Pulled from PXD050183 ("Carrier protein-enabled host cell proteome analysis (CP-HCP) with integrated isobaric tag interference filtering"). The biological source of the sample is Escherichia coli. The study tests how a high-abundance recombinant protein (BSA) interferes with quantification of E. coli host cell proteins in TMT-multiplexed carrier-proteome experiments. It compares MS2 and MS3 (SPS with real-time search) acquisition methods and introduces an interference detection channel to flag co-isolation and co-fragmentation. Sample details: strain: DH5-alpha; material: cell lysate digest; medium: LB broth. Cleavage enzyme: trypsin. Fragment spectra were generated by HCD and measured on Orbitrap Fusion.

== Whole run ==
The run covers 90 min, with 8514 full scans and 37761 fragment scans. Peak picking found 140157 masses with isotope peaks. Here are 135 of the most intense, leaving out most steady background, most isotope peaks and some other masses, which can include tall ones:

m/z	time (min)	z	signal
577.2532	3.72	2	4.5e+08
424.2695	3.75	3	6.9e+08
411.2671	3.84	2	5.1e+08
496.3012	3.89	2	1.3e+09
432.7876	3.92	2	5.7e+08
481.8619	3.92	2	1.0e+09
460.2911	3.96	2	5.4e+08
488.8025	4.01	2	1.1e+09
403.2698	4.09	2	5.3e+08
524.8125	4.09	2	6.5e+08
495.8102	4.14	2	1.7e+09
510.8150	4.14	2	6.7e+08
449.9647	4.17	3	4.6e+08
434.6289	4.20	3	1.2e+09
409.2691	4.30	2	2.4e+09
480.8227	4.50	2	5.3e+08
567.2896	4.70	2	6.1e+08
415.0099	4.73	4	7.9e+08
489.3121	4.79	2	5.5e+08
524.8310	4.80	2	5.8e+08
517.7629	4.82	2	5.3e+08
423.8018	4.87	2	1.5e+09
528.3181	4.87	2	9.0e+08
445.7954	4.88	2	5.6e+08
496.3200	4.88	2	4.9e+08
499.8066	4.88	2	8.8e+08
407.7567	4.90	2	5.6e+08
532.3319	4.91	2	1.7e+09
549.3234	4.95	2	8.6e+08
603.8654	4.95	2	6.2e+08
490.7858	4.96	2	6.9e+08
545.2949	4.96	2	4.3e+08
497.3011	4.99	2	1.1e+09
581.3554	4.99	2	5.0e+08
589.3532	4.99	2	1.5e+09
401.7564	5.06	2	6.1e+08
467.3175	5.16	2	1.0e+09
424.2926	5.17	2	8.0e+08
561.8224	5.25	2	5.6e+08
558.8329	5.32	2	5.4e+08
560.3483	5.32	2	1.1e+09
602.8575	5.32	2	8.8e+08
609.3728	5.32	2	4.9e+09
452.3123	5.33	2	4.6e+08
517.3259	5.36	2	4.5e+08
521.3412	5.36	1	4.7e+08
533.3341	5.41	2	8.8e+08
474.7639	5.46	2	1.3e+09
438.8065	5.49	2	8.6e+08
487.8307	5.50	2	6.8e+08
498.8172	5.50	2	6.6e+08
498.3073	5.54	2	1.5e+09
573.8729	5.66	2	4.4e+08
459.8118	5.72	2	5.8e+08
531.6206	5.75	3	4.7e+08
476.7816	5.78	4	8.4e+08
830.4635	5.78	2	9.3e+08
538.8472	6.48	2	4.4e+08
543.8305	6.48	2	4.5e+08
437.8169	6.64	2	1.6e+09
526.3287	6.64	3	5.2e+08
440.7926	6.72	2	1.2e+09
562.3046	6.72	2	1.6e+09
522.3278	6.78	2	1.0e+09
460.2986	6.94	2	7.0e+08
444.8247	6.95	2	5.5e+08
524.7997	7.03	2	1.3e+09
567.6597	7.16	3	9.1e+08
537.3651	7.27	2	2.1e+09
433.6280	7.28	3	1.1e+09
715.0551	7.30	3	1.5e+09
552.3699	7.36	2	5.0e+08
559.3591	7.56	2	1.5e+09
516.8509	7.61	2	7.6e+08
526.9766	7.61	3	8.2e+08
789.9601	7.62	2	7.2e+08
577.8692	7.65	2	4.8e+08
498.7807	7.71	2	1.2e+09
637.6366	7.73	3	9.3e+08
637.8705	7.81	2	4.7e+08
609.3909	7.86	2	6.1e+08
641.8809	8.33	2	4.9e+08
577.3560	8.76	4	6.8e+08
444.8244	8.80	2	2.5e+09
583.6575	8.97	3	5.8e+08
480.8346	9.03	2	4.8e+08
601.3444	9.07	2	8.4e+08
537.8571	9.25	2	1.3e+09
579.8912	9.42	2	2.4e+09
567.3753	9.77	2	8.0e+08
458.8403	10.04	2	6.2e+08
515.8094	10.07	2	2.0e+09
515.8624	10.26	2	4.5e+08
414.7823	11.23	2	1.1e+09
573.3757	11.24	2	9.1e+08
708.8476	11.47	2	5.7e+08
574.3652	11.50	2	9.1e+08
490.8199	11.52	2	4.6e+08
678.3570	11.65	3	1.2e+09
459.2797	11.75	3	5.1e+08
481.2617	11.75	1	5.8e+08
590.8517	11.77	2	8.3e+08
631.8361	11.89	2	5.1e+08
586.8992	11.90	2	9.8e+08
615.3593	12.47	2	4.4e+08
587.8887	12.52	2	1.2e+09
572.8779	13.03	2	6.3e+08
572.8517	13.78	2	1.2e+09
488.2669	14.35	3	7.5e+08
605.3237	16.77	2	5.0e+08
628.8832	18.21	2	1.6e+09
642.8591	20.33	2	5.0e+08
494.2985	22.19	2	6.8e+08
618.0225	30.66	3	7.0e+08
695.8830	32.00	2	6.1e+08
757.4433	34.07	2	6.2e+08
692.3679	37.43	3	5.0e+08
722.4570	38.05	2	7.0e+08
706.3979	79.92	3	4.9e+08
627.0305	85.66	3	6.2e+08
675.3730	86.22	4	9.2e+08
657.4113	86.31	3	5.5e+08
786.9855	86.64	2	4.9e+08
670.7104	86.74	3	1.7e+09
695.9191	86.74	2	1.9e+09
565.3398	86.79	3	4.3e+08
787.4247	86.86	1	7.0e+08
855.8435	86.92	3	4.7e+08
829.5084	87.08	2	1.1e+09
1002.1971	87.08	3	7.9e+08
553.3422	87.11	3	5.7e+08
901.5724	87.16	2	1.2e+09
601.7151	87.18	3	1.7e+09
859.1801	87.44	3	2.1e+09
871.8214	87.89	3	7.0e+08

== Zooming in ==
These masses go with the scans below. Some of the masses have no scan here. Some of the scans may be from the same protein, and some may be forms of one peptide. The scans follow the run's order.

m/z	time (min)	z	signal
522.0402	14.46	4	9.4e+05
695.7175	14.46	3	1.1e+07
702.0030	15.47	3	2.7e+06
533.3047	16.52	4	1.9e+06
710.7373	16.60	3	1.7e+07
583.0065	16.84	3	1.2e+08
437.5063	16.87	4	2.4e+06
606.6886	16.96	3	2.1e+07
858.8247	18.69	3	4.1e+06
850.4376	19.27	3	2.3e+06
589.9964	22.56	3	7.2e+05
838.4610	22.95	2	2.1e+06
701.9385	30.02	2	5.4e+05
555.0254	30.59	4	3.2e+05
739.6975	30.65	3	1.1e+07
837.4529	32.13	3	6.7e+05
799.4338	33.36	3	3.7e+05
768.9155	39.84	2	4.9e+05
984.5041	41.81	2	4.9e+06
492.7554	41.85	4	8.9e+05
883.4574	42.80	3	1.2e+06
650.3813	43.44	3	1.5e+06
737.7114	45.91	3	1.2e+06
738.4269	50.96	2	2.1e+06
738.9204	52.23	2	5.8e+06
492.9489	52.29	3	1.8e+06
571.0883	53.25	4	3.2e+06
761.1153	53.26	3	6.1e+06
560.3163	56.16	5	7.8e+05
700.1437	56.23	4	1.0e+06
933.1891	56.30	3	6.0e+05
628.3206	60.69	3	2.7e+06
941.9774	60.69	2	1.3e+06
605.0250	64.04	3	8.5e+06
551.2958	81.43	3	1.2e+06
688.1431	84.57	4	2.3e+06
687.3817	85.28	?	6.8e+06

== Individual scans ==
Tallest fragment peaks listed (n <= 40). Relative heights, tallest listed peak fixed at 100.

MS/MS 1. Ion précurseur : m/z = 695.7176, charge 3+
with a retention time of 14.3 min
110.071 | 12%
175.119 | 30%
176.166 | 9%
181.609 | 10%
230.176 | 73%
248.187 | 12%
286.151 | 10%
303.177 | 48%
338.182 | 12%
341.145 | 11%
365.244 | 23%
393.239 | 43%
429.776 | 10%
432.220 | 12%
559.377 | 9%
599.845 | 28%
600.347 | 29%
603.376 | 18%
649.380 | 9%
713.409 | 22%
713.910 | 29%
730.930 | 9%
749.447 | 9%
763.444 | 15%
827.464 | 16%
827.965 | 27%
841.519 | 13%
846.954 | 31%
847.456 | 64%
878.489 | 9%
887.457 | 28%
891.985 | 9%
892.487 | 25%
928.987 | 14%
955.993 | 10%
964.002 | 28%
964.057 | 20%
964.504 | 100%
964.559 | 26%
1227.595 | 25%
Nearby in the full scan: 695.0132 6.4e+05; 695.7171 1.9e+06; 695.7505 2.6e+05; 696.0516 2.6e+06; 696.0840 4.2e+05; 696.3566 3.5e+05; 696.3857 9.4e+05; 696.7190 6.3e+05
Fragment matches: 175.119 [y1], 303.177 [y2], 432.220 [y3], 887.457 [y7], 1227.595 [y10], 846.954 [y14^2], 393.239 [b1], 603.376 [b3], 429.776 [b5^2], 599.845 [b8^2], 649.380 [b9^2], 713.409 [b10^2], 827.464 [b12^2], 891.985 [b13^2], 286.151 [y2-17], 841.519 [b5-17], 365.244 [a1], 341.145 [int. PQD], 600.347 [b8^2+i], 713.910 [b10^2+i], 827.965 [b12^2+i]
Best candidate: (+229.16)-YPIVRPQDVQVEEQR (confidence 99%)
From: Ribonuclease E (rne, P21513)

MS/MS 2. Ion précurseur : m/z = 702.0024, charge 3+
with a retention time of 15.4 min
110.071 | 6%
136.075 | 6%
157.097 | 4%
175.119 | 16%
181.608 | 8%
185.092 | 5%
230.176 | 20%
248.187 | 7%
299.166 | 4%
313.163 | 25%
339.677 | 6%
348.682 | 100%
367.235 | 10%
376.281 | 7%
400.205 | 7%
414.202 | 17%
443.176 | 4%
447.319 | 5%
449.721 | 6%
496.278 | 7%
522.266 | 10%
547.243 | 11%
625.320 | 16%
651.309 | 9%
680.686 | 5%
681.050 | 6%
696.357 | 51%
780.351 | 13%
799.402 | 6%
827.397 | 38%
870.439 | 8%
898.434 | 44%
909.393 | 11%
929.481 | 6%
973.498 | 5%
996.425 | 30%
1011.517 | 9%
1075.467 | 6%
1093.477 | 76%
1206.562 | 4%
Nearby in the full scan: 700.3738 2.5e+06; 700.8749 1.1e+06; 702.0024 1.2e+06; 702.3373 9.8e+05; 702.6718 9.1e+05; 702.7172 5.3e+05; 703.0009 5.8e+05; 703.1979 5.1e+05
Fragment matches: 175.119 [y1], 522.266 [y4], 651.309 [y5], 780.351 [y6], 909.393 [y7], 996.425 [y8], 1093.477 [y9], 547.243 [y9^2], 1206.562 [y10], 367.235 [b1], 496.278 [b2], 625.320 [b3], 313.163 [b3^2], 696.357 [b4], 348.682 [b4^2], 827.397 [b5], 414.202 [b5^2], 898.434 [b6], 449.721 [b6^2], 1011.517 [b7], 1075.467 [y9-18], 339.677 [b4-18^2], 799.402 [a5], 870.439 [a6], 157.097 [int. PS-28], 185.092 [int. PS], 443.176 [int. PSEE], 110.071 [imm. H]
Best candidate: (+229.16)-HEEAMALPSEEEFAER (confidence 99%)
From: Ribonuclease E (rne, P21513)

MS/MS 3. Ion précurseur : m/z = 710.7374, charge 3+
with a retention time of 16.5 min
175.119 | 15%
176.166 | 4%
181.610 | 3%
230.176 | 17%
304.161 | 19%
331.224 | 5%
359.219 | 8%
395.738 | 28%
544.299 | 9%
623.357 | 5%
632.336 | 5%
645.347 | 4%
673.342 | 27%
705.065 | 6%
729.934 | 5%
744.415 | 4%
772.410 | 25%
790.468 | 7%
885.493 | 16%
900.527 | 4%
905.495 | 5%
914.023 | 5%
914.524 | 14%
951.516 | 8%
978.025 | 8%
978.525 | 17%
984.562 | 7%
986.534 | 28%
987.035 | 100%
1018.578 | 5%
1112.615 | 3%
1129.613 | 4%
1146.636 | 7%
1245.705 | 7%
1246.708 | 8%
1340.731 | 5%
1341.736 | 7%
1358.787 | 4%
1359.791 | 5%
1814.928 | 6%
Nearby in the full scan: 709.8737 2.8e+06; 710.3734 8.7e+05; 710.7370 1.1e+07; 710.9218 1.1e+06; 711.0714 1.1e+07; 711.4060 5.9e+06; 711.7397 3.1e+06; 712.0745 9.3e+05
Fragment matches: 175.119 [y1], 304.161 [y2], 790.468 [y4], 395.738 [y4^2], 905.495 [y5], 1018.578 [y6], 1146.636 [y7], 1245.705 [y8], 623.357 [y8^2], 1358.787 [y9], 359.219 [b1], 544.299 [b3], 673.342 [b4], 772.410 [b5], 885.493 [b6], 984.562 [b7], 1112.615 [b8], 1340.731 [b10], 914.023 [b12^2], 1129.613 [y7-17], 331.224 [a1], 645.347 [a4], 744.415 [a5], 705.065 [precursor-17^3], 1246.708 [y8+i], 1341.736 [b10+i], 1359.791 [y9+i]
Best candidate: (+229.16)-EGQEVIVQIDK(+229.16)EER (confidence 99%)
From: Ribonuclease E (rne, P21513)

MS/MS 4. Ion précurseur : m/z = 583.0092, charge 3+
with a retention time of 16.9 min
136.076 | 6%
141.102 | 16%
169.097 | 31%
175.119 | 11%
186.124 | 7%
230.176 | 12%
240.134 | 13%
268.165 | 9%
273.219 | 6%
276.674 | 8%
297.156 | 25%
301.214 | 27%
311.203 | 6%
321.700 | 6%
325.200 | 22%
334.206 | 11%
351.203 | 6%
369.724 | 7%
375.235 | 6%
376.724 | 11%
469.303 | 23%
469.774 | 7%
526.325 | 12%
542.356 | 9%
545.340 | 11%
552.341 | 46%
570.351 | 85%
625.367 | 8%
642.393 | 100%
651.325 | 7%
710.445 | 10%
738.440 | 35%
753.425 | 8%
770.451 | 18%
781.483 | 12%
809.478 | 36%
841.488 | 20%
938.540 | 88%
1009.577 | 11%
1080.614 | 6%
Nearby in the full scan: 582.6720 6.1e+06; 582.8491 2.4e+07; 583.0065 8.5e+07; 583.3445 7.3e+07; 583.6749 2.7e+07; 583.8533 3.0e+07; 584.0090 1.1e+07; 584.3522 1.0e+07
Fragment matches: 175.119 [y1], 375.235 [y3], 545.340 [y5], 642.393 [y6], 321.700 [y6^2], 770.451 [y7], 841.488 [y8], 938.540 [y9], 469.774 [y9^2], 1009.577 [y10], 1080.614 [y11], 738.440 [b6], 809.478 [b7], 625.367 [y6-17], 753.425 [y7-17], 376.724 [y7-18^2], 141.102 [int. PA-28], 169.097 [int. PA], 240.134 [int. PAA], 268.165 [int. PGL], 297.156 [int. PAQ]
Best candidate: (+229.16)-APATPAAPAQPGLLSR (confidence 99%)
From: Ribonuclease E (rne, P21513)

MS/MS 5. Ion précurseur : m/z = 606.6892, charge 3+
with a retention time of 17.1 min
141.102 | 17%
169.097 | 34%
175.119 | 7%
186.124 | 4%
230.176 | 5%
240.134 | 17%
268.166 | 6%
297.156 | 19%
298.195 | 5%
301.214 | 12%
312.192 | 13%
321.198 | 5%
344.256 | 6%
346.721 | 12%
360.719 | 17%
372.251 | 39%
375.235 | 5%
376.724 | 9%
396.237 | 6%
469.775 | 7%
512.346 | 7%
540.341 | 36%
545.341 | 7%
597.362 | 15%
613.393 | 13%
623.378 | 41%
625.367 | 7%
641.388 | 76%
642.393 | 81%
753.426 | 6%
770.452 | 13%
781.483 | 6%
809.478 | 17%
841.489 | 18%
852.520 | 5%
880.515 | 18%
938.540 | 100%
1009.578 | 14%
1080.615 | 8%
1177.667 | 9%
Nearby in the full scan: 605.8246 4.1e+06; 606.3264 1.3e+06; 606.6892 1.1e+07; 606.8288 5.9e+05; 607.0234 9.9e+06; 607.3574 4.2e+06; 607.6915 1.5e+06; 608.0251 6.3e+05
Relative to scan 4, this peptide measures about 71.04 Da heavier. Recurring here: scan 4's y5, y6, y7, y8, y9, y9^2, y10 and y11. Shifted by that mass: that scan's b6 to 809.478 (b7 here), b7 to 880.515 (b8 here).
Fragment matches: 175.119 [y1], 375.235 [y3], 545.341 [y5], 642.393 [y6], 770.452 [y7], 841.489 [y8], 938.540 [y9], 469.775 [y9^2], 1009.578 [y10], 1080.615 [y11], 1177.667 [y12], 641.388 [b5], 809.478 [b7], 880.515 [b8], 625.367 [y6-17], 753.426 [y7-17], 376.724 [y7-18^2], 141.102 [int. AP-28], 169.097 [int. AP], 240.134 [int. APA], 268.166 [int. PGL], 297.156 [int. PAQ]
Best candidate: (+229.16)-AAPATPAAPAQPGLLSR (confidence 99%)
From: Ribonuclease E (rne, P21513)

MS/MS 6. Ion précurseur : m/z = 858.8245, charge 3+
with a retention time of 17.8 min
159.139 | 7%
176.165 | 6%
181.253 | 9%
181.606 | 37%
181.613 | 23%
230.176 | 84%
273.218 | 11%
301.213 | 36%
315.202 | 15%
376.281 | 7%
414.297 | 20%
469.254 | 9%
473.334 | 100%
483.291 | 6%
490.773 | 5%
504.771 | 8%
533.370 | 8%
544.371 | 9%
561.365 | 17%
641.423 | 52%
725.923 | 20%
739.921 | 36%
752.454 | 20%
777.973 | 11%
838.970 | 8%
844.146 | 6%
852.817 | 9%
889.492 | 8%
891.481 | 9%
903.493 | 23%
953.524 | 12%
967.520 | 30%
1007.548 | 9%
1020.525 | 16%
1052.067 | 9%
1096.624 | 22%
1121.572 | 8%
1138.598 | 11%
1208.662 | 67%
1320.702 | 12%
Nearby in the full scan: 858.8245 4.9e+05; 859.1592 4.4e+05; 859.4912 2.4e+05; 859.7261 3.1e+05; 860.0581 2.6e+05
Fragment matches: 376.281 [y1], 473.334 [y2], 544.371 [y3], 641.423 [y4], 1096.624 [y8], 777.973 [y10^2], 1007.548 [y15^2], 301.213 [b1], 414.297 [b2], 561.365 [b3], 891.481 [b7], 1020.525 [b8], 1121.572 [b9], 739.921 [b10^2], 838.970 [b12^2], 903.493 [b13^2], 967.520 [b14^2], 752.454 [y5-17], 273.218 [a1], 533.370 [a3], 852.817 [precursor-18^3]
Best candidate: (+229.16)-ALFSGGEETK(+229.16)PTEQPAPK(+229.16) (confidence 99%)
From: Ribonuclease E (rne, P21513)

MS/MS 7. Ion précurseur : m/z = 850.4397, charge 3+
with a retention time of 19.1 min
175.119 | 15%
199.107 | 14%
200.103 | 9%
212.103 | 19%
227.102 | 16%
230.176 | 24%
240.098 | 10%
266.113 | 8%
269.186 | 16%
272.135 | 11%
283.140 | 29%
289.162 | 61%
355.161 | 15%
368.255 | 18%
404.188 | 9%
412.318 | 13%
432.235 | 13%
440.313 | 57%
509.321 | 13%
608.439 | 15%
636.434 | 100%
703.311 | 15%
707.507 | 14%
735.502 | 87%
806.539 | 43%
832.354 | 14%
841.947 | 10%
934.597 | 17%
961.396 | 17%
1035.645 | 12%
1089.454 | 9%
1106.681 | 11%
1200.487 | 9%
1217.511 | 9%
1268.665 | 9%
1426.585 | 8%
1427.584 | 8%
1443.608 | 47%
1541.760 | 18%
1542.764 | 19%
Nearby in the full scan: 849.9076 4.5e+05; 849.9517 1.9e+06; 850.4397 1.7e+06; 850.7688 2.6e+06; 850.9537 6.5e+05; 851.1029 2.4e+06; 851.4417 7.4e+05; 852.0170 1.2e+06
Fragment matches: 175.119 [y1], 289.162 [y2], 404.188 [y3], 703.311 [y6], 832.354 [y7], 961.396 [y8], 1089.454 [y9], 1217.511 [y10], 1443.608 [y12], 636.434 [b4], 735.502 [b5], 806.539 [b6], 934.597 [b7], 1035.645 [b8], 1106.681 [b9], 272.135 [y2-17], 1200.487 [y10-17], 1426.585 [y12-17], 199.107 [int. PE-28], 200.103 [int. AQ], 227.102 [int. PE], 355.161 [int. PEQ], 1427.584 [y12-17+i]
Best candidate: (+229.16)-PLPVVAQTAPEQQEENNADNR (confidence 99%)
From: Ribonuclease E (rne, P21513)

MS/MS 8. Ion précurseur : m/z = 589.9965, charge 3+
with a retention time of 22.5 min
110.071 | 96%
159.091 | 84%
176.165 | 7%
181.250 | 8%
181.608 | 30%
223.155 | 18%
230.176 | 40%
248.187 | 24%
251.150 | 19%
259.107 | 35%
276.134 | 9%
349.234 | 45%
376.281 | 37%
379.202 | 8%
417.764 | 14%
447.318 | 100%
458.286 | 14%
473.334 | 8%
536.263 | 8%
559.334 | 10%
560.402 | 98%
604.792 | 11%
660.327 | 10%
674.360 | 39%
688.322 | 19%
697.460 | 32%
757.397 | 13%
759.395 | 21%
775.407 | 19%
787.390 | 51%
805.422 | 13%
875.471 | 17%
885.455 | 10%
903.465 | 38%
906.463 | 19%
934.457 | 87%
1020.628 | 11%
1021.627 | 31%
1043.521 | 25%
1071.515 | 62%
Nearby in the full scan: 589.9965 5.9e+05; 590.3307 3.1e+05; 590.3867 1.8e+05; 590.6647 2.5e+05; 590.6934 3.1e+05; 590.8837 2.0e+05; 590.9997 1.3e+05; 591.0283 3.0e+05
Fragment matches: no assignments
Best candidate: none found

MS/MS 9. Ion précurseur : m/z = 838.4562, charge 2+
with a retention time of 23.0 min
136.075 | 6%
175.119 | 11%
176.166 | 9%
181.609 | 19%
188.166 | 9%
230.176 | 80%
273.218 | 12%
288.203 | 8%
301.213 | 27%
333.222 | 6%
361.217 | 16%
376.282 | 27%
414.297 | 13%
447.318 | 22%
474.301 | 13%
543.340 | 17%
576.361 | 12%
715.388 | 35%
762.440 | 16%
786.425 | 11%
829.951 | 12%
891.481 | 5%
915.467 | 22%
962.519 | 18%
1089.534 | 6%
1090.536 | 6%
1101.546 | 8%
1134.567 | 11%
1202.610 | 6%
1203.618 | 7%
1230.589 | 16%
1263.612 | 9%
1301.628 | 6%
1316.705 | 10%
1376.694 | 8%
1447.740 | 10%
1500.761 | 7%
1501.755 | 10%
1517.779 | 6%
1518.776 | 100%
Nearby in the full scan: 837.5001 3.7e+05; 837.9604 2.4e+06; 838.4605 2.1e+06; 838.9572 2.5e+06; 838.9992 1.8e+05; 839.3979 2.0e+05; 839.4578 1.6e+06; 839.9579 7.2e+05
Fragment matches: 175.119 [y1], 288.203 [y2], 1089.534 [y9], 1202.610 [y10], 361.217 [b1], 474.301 [b2], 1501.755 [b11], 333.222 [a1], 829.951 [precursor-17^2], 1090.536 [y9+i], 1203.618 [y10+i]
Best candidate: (+229.16)-MLINATQ(+0.98)QEELR (confidence 25%) / (+229.16)-MLINATQQ(+0.98)EELR (confidence 20%) / (+229.16)-MLIN(+0.98)ATQQEELR (confidence 10%)
From: Ribonuclease E (rne, P21513), if the peptide is right

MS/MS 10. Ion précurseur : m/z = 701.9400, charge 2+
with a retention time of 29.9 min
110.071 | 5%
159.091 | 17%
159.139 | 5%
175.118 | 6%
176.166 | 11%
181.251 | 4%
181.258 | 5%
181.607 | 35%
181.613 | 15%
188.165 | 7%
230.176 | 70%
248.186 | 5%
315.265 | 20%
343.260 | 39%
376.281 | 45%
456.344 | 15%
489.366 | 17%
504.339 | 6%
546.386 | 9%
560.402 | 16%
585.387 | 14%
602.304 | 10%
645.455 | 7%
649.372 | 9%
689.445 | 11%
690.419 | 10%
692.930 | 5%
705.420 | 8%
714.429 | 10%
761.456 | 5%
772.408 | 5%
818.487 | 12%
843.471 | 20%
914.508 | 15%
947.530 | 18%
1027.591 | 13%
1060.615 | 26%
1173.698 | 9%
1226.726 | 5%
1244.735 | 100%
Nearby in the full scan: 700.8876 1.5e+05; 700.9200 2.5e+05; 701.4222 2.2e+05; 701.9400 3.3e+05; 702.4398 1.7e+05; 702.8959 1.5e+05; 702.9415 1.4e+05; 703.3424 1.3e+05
Fragment matches: 376.281 [y1], 489.366 [y2], 560.402 [y3], 689.445 [y4], 818.487 [y5], 947.530 [y6], 1060.615 [y7], 343.260 [b1], 456.344 [b2], 585.387 [b3], 714.429 [b4], 843.471 [b5], 914.508 [b6], 1027.591 [b7], 315.265 [a1], 692.930 [precursor-18^2]
Best candidate: (+229.16)-LIEEEALK(+229.16) (confidence 99%)
From: Ribonuclease E (rne, P21513)

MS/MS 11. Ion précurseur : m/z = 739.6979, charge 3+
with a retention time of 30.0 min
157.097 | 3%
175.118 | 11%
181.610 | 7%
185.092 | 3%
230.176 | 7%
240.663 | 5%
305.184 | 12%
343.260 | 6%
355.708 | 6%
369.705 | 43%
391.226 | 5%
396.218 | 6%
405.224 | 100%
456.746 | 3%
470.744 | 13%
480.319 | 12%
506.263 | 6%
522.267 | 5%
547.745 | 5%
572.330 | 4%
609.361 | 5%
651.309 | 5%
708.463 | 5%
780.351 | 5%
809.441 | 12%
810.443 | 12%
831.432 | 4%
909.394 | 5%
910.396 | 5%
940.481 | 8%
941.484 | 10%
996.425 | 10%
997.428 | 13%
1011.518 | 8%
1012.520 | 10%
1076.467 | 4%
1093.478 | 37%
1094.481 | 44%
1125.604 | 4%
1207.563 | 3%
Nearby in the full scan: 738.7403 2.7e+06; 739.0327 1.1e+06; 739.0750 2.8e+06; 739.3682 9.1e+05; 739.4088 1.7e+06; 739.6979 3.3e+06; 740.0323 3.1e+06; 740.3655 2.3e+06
Compared with scan 2, the neutral mass is about 113.09 Da heavier. Shared peaks include scan 2's y1, y4, y5, y6, y7, y8 and y9. Moved by the same mass, divided by the ion's charge: that scan's b1 to 480.319 (b2 here), b2 to 609.361 (b3 here), b3^2 to 369.705 (b4^2 here), b4 to 809.441 (b5 here), b4^2 to 405.224 (b5^2 here).
Fragment matches: 175.118 [y1], 522.267 [y4], 651.309 [y5], 780.351 [y6], 909.394 [y7], 996.425 [y8], 1093.478 [y9], 343.260 [b1], 480.319 [b2], 240.663 [b2^2], 609.361 [b3], 305.184 [b3^2], 369.705 [b4^2], 809.441 [b5], 405.224 [b5^2], 940.481 [b6], 470.744 [b6^2], 1011.518 [b7], 506.263 [b7^2], 1076.467 [y9-17], 396.218 [b5-18^2], 157.097 [int. PS-28], 185.092 [int. PS], 910.396 [y7+i], 997.428 [y8+i], 1012.520 [b7+i], 1094.481 [y9+i]
Best candidate: (+229.16)-LHEEAMALPSEEEFAER (confidence 99%)
From: Ribonuclease E (rne, P21513)

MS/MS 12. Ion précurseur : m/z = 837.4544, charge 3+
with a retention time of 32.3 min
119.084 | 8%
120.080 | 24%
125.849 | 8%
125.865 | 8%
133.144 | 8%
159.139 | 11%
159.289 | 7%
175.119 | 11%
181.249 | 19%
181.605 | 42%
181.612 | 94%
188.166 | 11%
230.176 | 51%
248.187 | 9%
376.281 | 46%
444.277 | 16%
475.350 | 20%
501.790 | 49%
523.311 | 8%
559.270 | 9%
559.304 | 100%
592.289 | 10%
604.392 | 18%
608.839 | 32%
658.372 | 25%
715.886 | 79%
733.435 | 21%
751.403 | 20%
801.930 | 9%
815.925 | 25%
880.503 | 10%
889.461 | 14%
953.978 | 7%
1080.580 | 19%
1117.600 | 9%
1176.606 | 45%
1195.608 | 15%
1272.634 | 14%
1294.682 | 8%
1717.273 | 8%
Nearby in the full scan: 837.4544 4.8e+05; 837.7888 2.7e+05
Fragment matches: 376.281 [y1], 475.350 [y2], 604.392 [y3], 733.435 [y4], 880.503 [y5], 1080.580 [y7], 1195.608 [y8], 1294.682 [y9], 444.277 [b4^2], 501.790 [b5^2], 1117.600 [b6], 559.304 [b6^2], 608.839 [b7^2], 658.372 [b8^2], 715.886 [b9^2], 751.403 [b10^2], 815.925 [b11^2], 889.461 [b12^2], 953.978 [b13^2], 120.080 [imm. F]
Best candidate: (+229.16)-NAK(+229.16)DDDVVDAEFEEVK(+229.16) (confidence 99%)
From: Chaperone protein DnaK (dnaK, P0A6Z0)

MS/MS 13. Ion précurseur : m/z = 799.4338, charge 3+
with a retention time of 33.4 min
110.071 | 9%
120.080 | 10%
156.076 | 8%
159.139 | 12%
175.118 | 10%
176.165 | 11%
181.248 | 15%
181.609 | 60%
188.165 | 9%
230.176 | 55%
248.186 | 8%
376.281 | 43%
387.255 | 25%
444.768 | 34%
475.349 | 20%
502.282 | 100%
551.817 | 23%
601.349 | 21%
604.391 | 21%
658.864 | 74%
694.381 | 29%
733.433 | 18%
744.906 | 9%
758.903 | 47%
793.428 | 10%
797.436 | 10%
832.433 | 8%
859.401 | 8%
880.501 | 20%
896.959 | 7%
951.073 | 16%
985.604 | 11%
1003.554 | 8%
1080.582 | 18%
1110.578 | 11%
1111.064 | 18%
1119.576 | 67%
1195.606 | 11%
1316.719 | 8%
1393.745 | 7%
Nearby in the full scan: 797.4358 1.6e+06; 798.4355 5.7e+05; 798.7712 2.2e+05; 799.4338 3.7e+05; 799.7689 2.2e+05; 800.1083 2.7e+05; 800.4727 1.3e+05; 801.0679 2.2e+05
Compared with scan 12, the neutral mass is about 114.06 Da lighter. Shared peaks include scan 12's y1, y2, y3, y4, y5, y7 and y8. Shifted by that mass, divided by the ion's charge: that scan's b4^2 to 387.255 (b3^2 here), b5^2 to 444.768 (b4^2 here), b6 to 1003.554 (b5 here), b6^2 to 502.282 (b5^2 here), b7^2 to 551.817 (b6^2 here).
Fragment matches: 376.281 [y1], 475.349 [y2], 604.391 [y3], 733.433 [y4], 880.501 [y5], 1080.582 [y7], 1195.606 [y8], 1393.745 [y10], 387.255 [b3^2], 444.768 [b4^2], 1003.554 [b5], 502.282 [b5^2], 551.817 [b6^2], 601.349 [b7^2], 1316.719 [b8], 658.864 [b8^2], 694.381 [b9^2], 758.903 [b10^2], 832.433 [b11^2], 896.959 [b12^2], 793.428 [precursor-18^3], 120.080 [imm. F]
Best candidate: (+229.16)-AK(+229.16)DDDVVDAEFEEVK(+229.16) (confidence 99%)
From: Chaperone protein DnaK (dnaK, P0A6Z0)

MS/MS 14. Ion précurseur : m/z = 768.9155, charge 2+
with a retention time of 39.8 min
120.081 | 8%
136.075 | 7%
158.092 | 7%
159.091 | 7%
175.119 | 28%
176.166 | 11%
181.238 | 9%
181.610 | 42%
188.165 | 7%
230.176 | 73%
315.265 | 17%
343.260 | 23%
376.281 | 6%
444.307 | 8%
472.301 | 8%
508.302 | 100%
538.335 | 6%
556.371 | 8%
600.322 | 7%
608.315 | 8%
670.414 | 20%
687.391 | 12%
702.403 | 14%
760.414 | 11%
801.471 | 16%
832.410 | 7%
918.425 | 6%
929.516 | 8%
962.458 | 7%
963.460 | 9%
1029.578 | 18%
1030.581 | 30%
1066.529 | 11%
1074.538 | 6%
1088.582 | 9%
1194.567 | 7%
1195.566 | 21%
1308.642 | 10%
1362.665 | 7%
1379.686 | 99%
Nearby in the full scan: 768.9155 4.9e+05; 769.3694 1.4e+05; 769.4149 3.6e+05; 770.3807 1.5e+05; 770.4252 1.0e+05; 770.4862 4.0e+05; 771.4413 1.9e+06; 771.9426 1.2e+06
Fragment matches: 175.119 [y1], 608.315 [y5], 1194.567 [y10], 343.260 [b1], 472.301 [b2], 687.391 [b4], 929.516 [b6], 158.092 [y1-17], 315.265 [a1], 444.307 [a2], 760.414 [precursor-17^2], 120.081 [imm. F]
Best candidate: (+229.16)-IESQIESAFQR (confidence 99%)
From: Ribonuclease E (rne, P21513)

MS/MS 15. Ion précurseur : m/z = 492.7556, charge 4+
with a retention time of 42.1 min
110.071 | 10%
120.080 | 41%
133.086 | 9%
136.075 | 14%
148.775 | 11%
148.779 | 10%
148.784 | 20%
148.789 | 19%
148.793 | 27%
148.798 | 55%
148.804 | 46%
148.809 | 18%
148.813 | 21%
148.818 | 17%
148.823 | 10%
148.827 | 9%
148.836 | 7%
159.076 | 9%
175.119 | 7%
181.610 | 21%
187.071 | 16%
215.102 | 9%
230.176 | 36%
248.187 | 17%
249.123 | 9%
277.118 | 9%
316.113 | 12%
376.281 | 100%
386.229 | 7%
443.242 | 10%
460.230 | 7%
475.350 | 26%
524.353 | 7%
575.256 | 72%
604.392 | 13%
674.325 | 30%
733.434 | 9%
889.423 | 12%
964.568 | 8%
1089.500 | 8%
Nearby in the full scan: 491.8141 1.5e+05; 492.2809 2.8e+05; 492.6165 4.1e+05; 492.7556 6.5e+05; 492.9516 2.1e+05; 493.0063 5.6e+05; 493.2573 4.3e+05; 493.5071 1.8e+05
Against scan 13, the neutral mass is about 428.29 Da lighter. Shared peaks include that scan's y1, y2, y3 and y4. Moved by the same mass: scan 13's b5 to 575.256 (b3 here).
Fragment matches: 376.281 [y1], 475.350 [y2], 604.392 [y3], 733.434 [y4], 460.230 [b2], 575.256 [b3], 674.325 [b4], 120.080 [imm. F]
Best candidate: (+229.16)-DDDVVDAEFEEVK(+229.16) (confidence 99%)
From: Chaperone protein DnaK (dnaK, P0A6Z0)

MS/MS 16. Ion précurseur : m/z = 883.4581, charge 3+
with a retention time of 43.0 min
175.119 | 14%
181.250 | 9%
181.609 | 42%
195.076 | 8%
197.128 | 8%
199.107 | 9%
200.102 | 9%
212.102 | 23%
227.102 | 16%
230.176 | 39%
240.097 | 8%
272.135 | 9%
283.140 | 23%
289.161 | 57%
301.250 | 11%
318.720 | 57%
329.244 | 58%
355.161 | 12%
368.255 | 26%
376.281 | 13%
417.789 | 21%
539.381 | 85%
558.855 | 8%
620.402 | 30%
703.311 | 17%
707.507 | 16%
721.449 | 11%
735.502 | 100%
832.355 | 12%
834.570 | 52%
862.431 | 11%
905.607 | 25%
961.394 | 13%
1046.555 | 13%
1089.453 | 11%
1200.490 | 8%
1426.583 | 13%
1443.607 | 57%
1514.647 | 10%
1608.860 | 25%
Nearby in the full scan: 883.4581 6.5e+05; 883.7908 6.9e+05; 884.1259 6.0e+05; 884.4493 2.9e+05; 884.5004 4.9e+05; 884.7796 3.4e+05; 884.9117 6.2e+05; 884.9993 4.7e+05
Compared with scan 7, the neutral mass is about 99.06 Da heavier. Recurring here: that scan's y1, y2, y6, y7, y8, y9 and y12. Moved by the same mass: scan 7's b4 to 735.502 (b5 here), b5 to 834.570 (b6 here), b6 to 905.607 (b7 here).
Fragment matches: 175.119 [y1], 289.161 [y2], 703.311 [y6], 832.355 [y7], 961.394 [y8], 1089.453 [y9], 1443.607 [y12], 1514.647 [y13], 329.244 [b1], 539.381 [b3], 735.502 [b5], 834.570 [b6], 905.607 [b7], 272.135 [y2-17], 1200.490 [y10-17], 1426.583 [y12-17], 301.250 [a1], 707.507 [a5], 197.128 [int. PV], 199.107 [int. PE-28], 200.102 [int. AQ], 227.102 [int. PE], 355.161 [int. PEQ]
Best candidate: (+229.16)-VPLPVVAQTAPEQQEENNADNR (confidence 99%)
From: Ribonuclease E (rne, P21513)

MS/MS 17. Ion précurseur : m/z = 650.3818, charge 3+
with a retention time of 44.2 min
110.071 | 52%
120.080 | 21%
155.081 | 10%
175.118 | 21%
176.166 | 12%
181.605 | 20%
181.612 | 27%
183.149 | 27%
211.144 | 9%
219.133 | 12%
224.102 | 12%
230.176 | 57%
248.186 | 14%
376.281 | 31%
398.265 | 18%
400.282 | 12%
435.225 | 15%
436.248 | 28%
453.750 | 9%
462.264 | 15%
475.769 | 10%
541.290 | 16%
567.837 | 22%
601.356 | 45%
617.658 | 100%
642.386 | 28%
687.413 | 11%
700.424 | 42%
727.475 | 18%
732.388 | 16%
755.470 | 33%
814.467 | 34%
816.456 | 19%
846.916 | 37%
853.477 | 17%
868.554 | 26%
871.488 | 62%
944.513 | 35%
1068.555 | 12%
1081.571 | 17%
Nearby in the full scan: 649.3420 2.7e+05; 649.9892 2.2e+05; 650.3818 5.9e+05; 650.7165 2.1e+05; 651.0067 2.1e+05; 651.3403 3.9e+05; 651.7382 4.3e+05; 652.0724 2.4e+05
Fragment matches: 175.118 [y1], 687.413 [y6], 816.456 [y7], 944.513 [y8], 1081.571 [y9], 541.290 [y9^2], 642.386 [b4], 755.470 [b5], 868.554 [b6], 732.388 [b11^2], 110.071 [imm. H], 120.080 [imm. F]
Best candidate: (+229.16)-PAPFLIHQESNVIVR (confidence 99%)
From: Ribonuclease E (rne, P21513)

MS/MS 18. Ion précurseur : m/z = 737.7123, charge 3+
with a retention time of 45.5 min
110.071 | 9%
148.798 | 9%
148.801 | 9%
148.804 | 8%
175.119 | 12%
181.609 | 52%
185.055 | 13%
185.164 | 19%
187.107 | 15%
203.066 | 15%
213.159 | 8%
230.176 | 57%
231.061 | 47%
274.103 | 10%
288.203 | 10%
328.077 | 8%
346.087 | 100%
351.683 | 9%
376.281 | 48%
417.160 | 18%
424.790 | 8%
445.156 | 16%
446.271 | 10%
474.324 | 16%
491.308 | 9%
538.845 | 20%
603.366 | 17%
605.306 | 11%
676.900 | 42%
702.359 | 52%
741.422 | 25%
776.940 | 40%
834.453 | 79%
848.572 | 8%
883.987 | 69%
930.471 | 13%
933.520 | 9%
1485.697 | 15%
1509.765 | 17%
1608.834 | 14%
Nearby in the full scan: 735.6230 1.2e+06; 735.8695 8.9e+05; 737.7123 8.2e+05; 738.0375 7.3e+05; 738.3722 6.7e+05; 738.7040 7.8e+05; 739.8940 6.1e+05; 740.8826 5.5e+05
Fragment matches: 376.281 [y1], 491.308 [y2], 848.572 [y3], 424.790 [y3^2], 474.324 [y4^2], 538.845 [y5^2], 603.366 [y6^2], 676.900 [y7^2], 741.422 [y8^2], 776.940 [y9^2], 834.453 [y10^2], 883.987 [y11^2], 933.520 [y12^2], 231.061 [b2], 346.087 [b3], 445.156 [b4], 328.077 [b3-18], 203.066 [a2]
Best candidate: DDDVVDAEFEEVK(+229.16)DK(+229.16) (confidence 99%)
From: Chaperone protein DnaK (dnaK, P0A6Z0)

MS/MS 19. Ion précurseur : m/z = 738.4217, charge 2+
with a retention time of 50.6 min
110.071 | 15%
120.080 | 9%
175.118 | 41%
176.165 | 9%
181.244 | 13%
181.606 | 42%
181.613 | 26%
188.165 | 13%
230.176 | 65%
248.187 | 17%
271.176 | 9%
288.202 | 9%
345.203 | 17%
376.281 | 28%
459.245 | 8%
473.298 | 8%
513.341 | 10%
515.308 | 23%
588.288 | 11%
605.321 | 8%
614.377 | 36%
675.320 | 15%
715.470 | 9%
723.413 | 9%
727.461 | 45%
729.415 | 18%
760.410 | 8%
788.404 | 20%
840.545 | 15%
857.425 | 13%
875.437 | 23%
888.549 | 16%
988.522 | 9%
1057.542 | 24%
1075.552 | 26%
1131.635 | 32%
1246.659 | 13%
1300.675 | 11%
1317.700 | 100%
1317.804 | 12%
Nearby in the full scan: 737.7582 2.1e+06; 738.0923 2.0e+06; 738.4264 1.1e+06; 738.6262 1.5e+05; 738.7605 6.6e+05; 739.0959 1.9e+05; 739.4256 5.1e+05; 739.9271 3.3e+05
Fragment matches: 175.118 [y1], 288.202 [y2], 888.549 [y8], 1131.635 [y10], 345.203 [b1], 459.245 [b2], 588.288 [b3], 675.320 [b4], 788.404 [b5], 875.437 [b6], 988.522 [b7], 1075.552 [b8], 271.176 [y2-17], 857.425 [b6-18], 1057.542 [b8-18], 760.410 [a5], 729.415 [precursor-18^2]
Best candidate: (+229.16)-DNESLSLSILR (confidence 99%)
From: Ribonuclease E (rne, P21513)

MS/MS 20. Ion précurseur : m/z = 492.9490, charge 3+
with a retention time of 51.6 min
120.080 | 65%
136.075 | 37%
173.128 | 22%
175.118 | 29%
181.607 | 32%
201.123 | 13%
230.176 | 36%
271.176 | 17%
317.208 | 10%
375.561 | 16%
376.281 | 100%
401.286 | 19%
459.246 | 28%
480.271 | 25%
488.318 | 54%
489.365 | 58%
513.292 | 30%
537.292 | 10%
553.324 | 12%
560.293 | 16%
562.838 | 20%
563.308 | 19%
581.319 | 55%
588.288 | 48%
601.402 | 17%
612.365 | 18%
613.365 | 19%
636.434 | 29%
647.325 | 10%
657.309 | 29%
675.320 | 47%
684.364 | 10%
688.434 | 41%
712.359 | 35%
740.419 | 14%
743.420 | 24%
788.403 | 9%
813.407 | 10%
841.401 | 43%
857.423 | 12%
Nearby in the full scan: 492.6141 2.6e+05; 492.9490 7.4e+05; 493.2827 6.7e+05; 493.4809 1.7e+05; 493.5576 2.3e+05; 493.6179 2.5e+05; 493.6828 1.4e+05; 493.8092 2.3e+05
Fragment matches: 175.118 [y1], 401.286 [y3], 488.318 [y4], 601.402 [y5], 688.434 [y6], 588.288 [b3], 675.320 [b4], 788.403 [b5], 271.176 [y2-17], 657.309 [b4-18], 857.423 [b6-18], 560.293 [a3]
Best candidate: (+229.16)-DNESLSLSILR picked at isotope +1 (confidence 99%)
From: Ribonuclease E (rne, P21513)

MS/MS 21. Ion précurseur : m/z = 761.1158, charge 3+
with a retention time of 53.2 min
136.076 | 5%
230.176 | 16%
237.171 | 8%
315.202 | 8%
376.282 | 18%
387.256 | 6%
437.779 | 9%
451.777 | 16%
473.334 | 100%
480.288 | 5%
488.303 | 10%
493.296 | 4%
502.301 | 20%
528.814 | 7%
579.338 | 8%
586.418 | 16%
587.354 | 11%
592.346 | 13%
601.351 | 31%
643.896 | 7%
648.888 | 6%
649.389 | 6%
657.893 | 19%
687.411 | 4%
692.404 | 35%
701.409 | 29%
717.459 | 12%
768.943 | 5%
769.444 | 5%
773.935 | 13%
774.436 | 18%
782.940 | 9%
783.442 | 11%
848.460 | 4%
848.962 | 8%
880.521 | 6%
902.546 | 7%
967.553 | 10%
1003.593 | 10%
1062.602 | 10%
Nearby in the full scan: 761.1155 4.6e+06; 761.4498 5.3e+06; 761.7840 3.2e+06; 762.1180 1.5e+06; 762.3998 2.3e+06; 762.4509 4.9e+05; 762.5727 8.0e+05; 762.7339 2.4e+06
Fragment matches: 376.282 [y1], 473.334 [y2], 237.171 [y2^2], 586.418 [y3], 717.459 [y4], 880.521 [y5], 967.553 [y6], 387.256 [b3^2], 902.546 [b4], 451.777 [b4^2], 1003.593 [b5], 502.301 [b5^2], 601.351 [b7^2], 657.893 [b8^2], 701.409 [b9^2], 782.940 [b10^2], 848.460 [b11^2], 493.296 [b5-18^2], 592.346 [b7-18^2], 648.888 [b8-18^2], 649.389 [b8-17^2], 692.404 [b9-18^2], 773.935 [b10-18^2], 774.436 [b10-17^2], 136.076 [imm. Y], 783.442 [b10^2+i]
Best candidate: (+229.16)-K(+229.16)GEETPTLSYMLPK(+229.16) (confidence 99%)
From: Ribonuclease E (rne, P21513)

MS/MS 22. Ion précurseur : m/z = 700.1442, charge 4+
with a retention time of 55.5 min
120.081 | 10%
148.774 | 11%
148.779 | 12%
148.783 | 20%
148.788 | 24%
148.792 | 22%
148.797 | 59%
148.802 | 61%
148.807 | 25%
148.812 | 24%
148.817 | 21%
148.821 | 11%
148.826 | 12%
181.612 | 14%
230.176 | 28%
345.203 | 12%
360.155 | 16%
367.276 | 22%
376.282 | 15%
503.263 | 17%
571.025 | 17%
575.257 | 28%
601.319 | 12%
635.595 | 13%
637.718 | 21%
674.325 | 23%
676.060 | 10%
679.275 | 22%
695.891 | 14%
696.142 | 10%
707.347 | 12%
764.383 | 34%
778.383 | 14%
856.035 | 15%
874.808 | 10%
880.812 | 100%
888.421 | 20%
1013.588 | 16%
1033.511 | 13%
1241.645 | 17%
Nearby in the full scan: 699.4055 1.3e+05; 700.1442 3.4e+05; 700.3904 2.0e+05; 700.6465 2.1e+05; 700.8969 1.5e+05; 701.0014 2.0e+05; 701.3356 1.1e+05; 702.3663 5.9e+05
Relative to scan 15, this peptide measures about 829.55 Da heavier. Shared peaks include that scan's b3, b4 and y1.
Fragment matches: 376.282 [y1], 367.276 [y2^2], 345.203 [b1], 575.257 [b3], 674.325 [b4], 888.421 [b6], 695.891 [precursor-17^4], 120.081 [imm. F], 696.142 [precursor-17^4+i]
Best candidate: (+229.16)-DDDVVDAEFEEVK(+229.16)DK(+229.16)K(+229.16) (confidence 90%)
From: Chaperone protein DnaK (dnaK, P0A6Z0)

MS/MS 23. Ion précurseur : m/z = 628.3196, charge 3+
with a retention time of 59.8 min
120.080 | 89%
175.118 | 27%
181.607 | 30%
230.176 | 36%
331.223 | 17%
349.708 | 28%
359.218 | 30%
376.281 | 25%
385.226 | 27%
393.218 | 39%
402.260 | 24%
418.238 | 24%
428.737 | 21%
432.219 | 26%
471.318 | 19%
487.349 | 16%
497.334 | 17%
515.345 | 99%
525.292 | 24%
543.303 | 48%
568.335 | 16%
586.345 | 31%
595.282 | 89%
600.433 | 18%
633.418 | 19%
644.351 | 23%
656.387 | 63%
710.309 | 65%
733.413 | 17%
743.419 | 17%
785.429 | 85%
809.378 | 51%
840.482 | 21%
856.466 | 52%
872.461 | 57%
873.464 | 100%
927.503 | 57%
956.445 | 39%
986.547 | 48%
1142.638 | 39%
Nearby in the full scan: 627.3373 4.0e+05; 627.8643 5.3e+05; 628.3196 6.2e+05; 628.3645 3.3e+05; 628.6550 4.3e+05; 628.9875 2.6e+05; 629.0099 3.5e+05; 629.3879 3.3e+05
Fragment matches: 175.118 [y1], 432.219 [y4], 595.282 [y5], 710.309 [y6], 809.378 [y7], 956.445 [y8], 359.218 [b1], 543.303 [b3], 656.387 [b4], 785.429 [b5], 856.466 [b6], 927.503 [b7], 525.292 [b3-18], 331.223 [a1], 120.080 [imm. F]
Best candidate: (+229.16)-EPSLEAAFVDYGAER (confidence 99%)
From: Ribonuclease E (rne, P21513)

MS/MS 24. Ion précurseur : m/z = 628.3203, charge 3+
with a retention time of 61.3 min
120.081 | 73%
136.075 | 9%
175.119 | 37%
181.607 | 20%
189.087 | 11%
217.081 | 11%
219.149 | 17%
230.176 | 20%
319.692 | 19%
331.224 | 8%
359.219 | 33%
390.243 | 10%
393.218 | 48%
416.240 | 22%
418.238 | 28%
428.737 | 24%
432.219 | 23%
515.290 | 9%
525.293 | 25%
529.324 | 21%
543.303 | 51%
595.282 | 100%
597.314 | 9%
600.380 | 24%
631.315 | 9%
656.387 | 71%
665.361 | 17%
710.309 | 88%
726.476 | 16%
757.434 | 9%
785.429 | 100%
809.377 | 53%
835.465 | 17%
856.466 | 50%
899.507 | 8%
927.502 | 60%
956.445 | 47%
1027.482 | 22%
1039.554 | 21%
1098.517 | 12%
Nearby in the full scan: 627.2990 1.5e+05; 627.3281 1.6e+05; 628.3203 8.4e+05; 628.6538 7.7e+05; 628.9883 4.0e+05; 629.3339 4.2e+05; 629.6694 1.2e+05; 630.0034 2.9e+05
The same precursor as scan 23, but 2 min later. Recurring here: scan 23's b6, b7, y1, y4, y5, y6, y7 and y8.
Fragment matches: 175.119 [y1], 432.219 [y4], 595.282 [y5], 710.309 [y6], 809.377 [y7], 956.445 [y8], 1027.482 [y9], 1098.517 [y10], 543.303 [b3], 656.387 [b4], 785.429 [b5], 856.466 [b6], 927.502 [b7], 757.434 [a5], 899.507 [a7], 120.081 [imm. F], 136.075 [imm. Y]
Best candidate: (+229.16)-EPSLEAAFVDYGAER (confidence 99%)
From: Ribonuclease E (rne, P21513)

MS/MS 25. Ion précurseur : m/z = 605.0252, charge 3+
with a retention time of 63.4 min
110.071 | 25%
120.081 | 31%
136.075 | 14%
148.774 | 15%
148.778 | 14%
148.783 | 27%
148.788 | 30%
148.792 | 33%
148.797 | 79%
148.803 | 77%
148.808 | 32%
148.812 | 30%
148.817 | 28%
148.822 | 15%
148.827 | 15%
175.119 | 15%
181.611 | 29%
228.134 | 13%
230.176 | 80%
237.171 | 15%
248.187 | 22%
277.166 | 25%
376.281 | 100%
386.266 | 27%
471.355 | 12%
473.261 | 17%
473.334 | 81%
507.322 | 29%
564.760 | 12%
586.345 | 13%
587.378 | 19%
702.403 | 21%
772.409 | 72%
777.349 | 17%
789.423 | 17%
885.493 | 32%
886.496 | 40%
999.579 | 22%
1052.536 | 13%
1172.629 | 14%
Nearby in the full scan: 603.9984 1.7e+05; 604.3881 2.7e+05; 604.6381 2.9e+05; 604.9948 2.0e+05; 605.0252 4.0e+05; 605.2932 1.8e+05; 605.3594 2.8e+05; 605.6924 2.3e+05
Fragment matches: 376.281 [y1], 473.334 [y2], 237.171 [y2^2], 587.378 [y3], 702.403 [y4], 473.261 [b2], 586.345 [b3], 772.409 [b5], 885.493 [b6]
Best candidate: (+229.16)-QDIGEILIDNPK(+229.16) (confidence 99%)
From: Ribonuclease E (rne, P21513)

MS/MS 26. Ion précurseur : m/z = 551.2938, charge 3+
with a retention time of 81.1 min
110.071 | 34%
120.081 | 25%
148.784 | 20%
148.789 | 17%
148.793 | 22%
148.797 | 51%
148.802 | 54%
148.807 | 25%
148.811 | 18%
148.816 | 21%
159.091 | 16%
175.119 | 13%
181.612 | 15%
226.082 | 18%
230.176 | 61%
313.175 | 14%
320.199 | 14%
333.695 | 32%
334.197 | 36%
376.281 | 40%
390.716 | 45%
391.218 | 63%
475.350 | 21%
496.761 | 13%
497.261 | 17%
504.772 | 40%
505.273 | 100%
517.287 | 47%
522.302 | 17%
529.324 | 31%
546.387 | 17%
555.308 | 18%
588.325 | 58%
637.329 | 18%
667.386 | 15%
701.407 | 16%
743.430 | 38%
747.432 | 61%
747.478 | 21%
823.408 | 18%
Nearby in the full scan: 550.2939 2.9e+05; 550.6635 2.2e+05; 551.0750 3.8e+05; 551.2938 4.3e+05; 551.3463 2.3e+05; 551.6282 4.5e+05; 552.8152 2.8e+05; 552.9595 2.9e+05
Fragment matches: 175.119 [y1], 522.302 [y4], 637.329 [y5], 823.408 [y6], 701.407 [b5], 505.273 [y4-17], 120.081 [imm. F], 159.091 [imm. W]
Best candidate: (+229.16)-SAEALQWDLSFR (confidence 99%)
From: Ribonuclease E (rne, P21513)

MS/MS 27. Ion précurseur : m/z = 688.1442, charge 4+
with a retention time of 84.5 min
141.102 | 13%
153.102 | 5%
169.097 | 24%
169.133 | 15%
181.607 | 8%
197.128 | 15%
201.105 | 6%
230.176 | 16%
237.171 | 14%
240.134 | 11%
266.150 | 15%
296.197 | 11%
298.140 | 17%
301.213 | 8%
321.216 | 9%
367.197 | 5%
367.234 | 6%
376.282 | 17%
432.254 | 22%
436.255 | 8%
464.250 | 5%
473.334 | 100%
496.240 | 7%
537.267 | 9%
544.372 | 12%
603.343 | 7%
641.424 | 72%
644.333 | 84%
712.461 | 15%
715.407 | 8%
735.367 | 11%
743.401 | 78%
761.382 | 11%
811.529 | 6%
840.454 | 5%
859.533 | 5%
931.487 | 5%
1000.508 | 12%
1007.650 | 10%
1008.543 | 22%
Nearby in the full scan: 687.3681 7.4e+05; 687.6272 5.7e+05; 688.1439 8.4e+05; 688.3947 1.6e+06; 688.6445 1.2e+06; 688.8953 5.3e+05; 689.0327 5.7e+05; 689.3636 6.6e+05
Fragment matches: 376.282 [y1], 473.334 [y2], 237.171 [y2^2], 544.372 [y3], 641.424 [y4], 321.216 [y4^2], 712.461 [y5], 811.529 [y6], 1007.650 [y8], 301.213 [b1], 432.254 [b2], 644.333 [b4], 743.401 [b5], 840.454 [b6], 1008.543 [b8], 715.407 [a5], 141.102 [int. PA-28], 169.097 [int. PA], 169.133 [int. VP-28], 197.128 [int. VP], 240.134 [int. PAA]
Best candidate: (+229.16)-AMPDVPPAPTPAEPAAPVVAPAPK(+229.16) (confidence 99%)
From: Ribonuclease E (rne, P21513)

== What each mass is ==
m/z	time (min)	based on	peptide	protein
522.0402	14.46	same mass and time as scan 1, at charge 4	(+229.16)-YPIVRPQDVQVEEQR	rne
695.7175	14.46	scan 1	(+229.16)-YPIVRPQDVQVEEQR	rne
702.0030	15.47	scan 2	(+229.16)-HEEAMALPSEEEFAER	rne
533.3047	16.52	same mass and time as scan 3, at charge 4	(+229.16)-EGQEVIVQIDK(+229.16)EER	rne
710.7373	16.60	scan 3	(+229.16)-EGQEVIVQIDK(+229.16)EER	rne
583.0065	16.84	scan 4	(+229.16)-APATPAAPAQPGLLSR	rne
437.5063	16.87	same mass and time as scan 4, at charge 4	(+229.16)-APATPAAPAQPGLLSR	rne
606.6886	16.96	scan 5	(+229.16)-AAPATPAAPAQPGLLSR	rne
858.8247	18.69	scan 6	(+229.16)-ALFSGGEETK(+229.16)PTEQPAPK(+229.16)	rne
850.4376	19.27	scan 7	(+229.16)-PLPVVAQTAPEQQEENNADNR	rne
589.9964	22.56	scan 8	unknown	-
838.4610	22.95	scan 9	(+229.16)-MLINATQ(+0.98)QEELR (only a guess)	rne, if the peptide is right
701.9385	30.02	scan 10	(+229.16)-LIEEEALK(+229.16)	rne
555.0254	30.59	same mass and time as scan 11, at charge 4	(+229.16)-LHEEAMALPSEEEFAER	rne
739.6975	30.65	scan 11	(+229.16)-LHEEAMALPSEEEFAER	rne
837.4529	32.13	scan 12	(+229.16)-NAK(+229.16)DDDVVDAEFEEVK(+229.16)	dnaK
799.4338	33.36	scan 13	(+229.16)-AK(+229.16)DDDVVDAEFEEVK(+229.16)	dnaK
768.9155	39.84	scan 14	(+229.16)-IESQIESAFQR	rne
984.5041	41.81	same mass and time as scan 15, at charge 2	(+229.16)-DDDVVDAEFEEVK(+229.16)	dnaK
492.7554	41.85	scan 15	(+229.16)-DDDVVDAEFEEVK(+229.16)	dnaK
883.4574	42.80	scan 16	(+229.16)-VPLPVVAQTAPEQQEENNADNR	rne
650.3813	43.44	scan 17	(+229.16)-PAPFLIHQESNVIVR	rne
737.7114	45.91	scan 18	DDDVVDAEFEEVK(+229.16)DK(+229.16)	dnaK
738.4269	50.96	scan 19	(+229.16)-DNESLSLSILR	rne
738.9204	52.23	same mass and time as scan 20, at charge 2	(+229.16)-DNESLSLSILR picked at isotope +1	rne
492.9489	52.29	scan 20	(+229.16)-DNESLSLSILR picked at isotope +1	rne
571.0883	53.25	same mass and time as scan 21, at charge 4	(+229.16)-K(+229.16)GEETPTLSYMLPK(+229.16)	rne
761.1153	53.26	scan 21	(+229.16)-K(+229.16)GEETPTLSYMLPK(+229.16)	rne
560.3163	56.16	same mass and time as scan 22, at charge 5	(+229.16)-DDDVVDAEFEEVK(+229.16)DK(+229.16)K(+229.16)	dnaK
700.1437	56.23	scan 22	(+229.16)-DDDVVDAEFEEVK(+229.16)DK(+229.16)K(+229.16)	dnaK
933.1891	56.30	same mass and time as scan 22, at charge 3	(+229.16)-DDDVVDAEFEEVK(+229.16)DK(+229.16)K(+229.16)	dnaK
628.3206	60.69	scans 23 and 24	(+229.16)-EPSLEAAFVDYGAER	rne
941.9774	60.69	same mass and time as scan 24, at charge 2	(+229.16)-EPSLEAAFVDYGAER	rne
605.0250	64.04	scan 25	(+229.16)-QDIGEILIDNPK(+229.16)	rne
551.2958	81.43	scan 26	(+229.16)-SAEALQWDLSFR	rne
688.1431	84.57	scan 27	(+229.16)-AMPDVPPAPTPAEPAAPVVAPAPK(+229.16)	rne
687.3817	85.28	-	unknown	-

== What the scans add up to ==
- Scans 1, 2, 3, 4, 5, 6, 7, 10, 11, 14, 16, 17, 19, 20, 21, 23, 24, 25, 26 and 27: 18 peptides of Ribonuclease E (rne, P21513). These scans cover residues 50-64, 96-109, 176-187, 202-216, 224-235, 271-281, 415-433, 491-521, 533-573, 580-597, 768-789 and 846-860 of its 1061 residues. Scan 9 may belong here too.
- Scans 12, 13, 15, 18 and 22: 5 peptides of Chaperone protein DnaK (dnaK, P0A6Z0). These scans cover residues 620-638 of its 638 residues.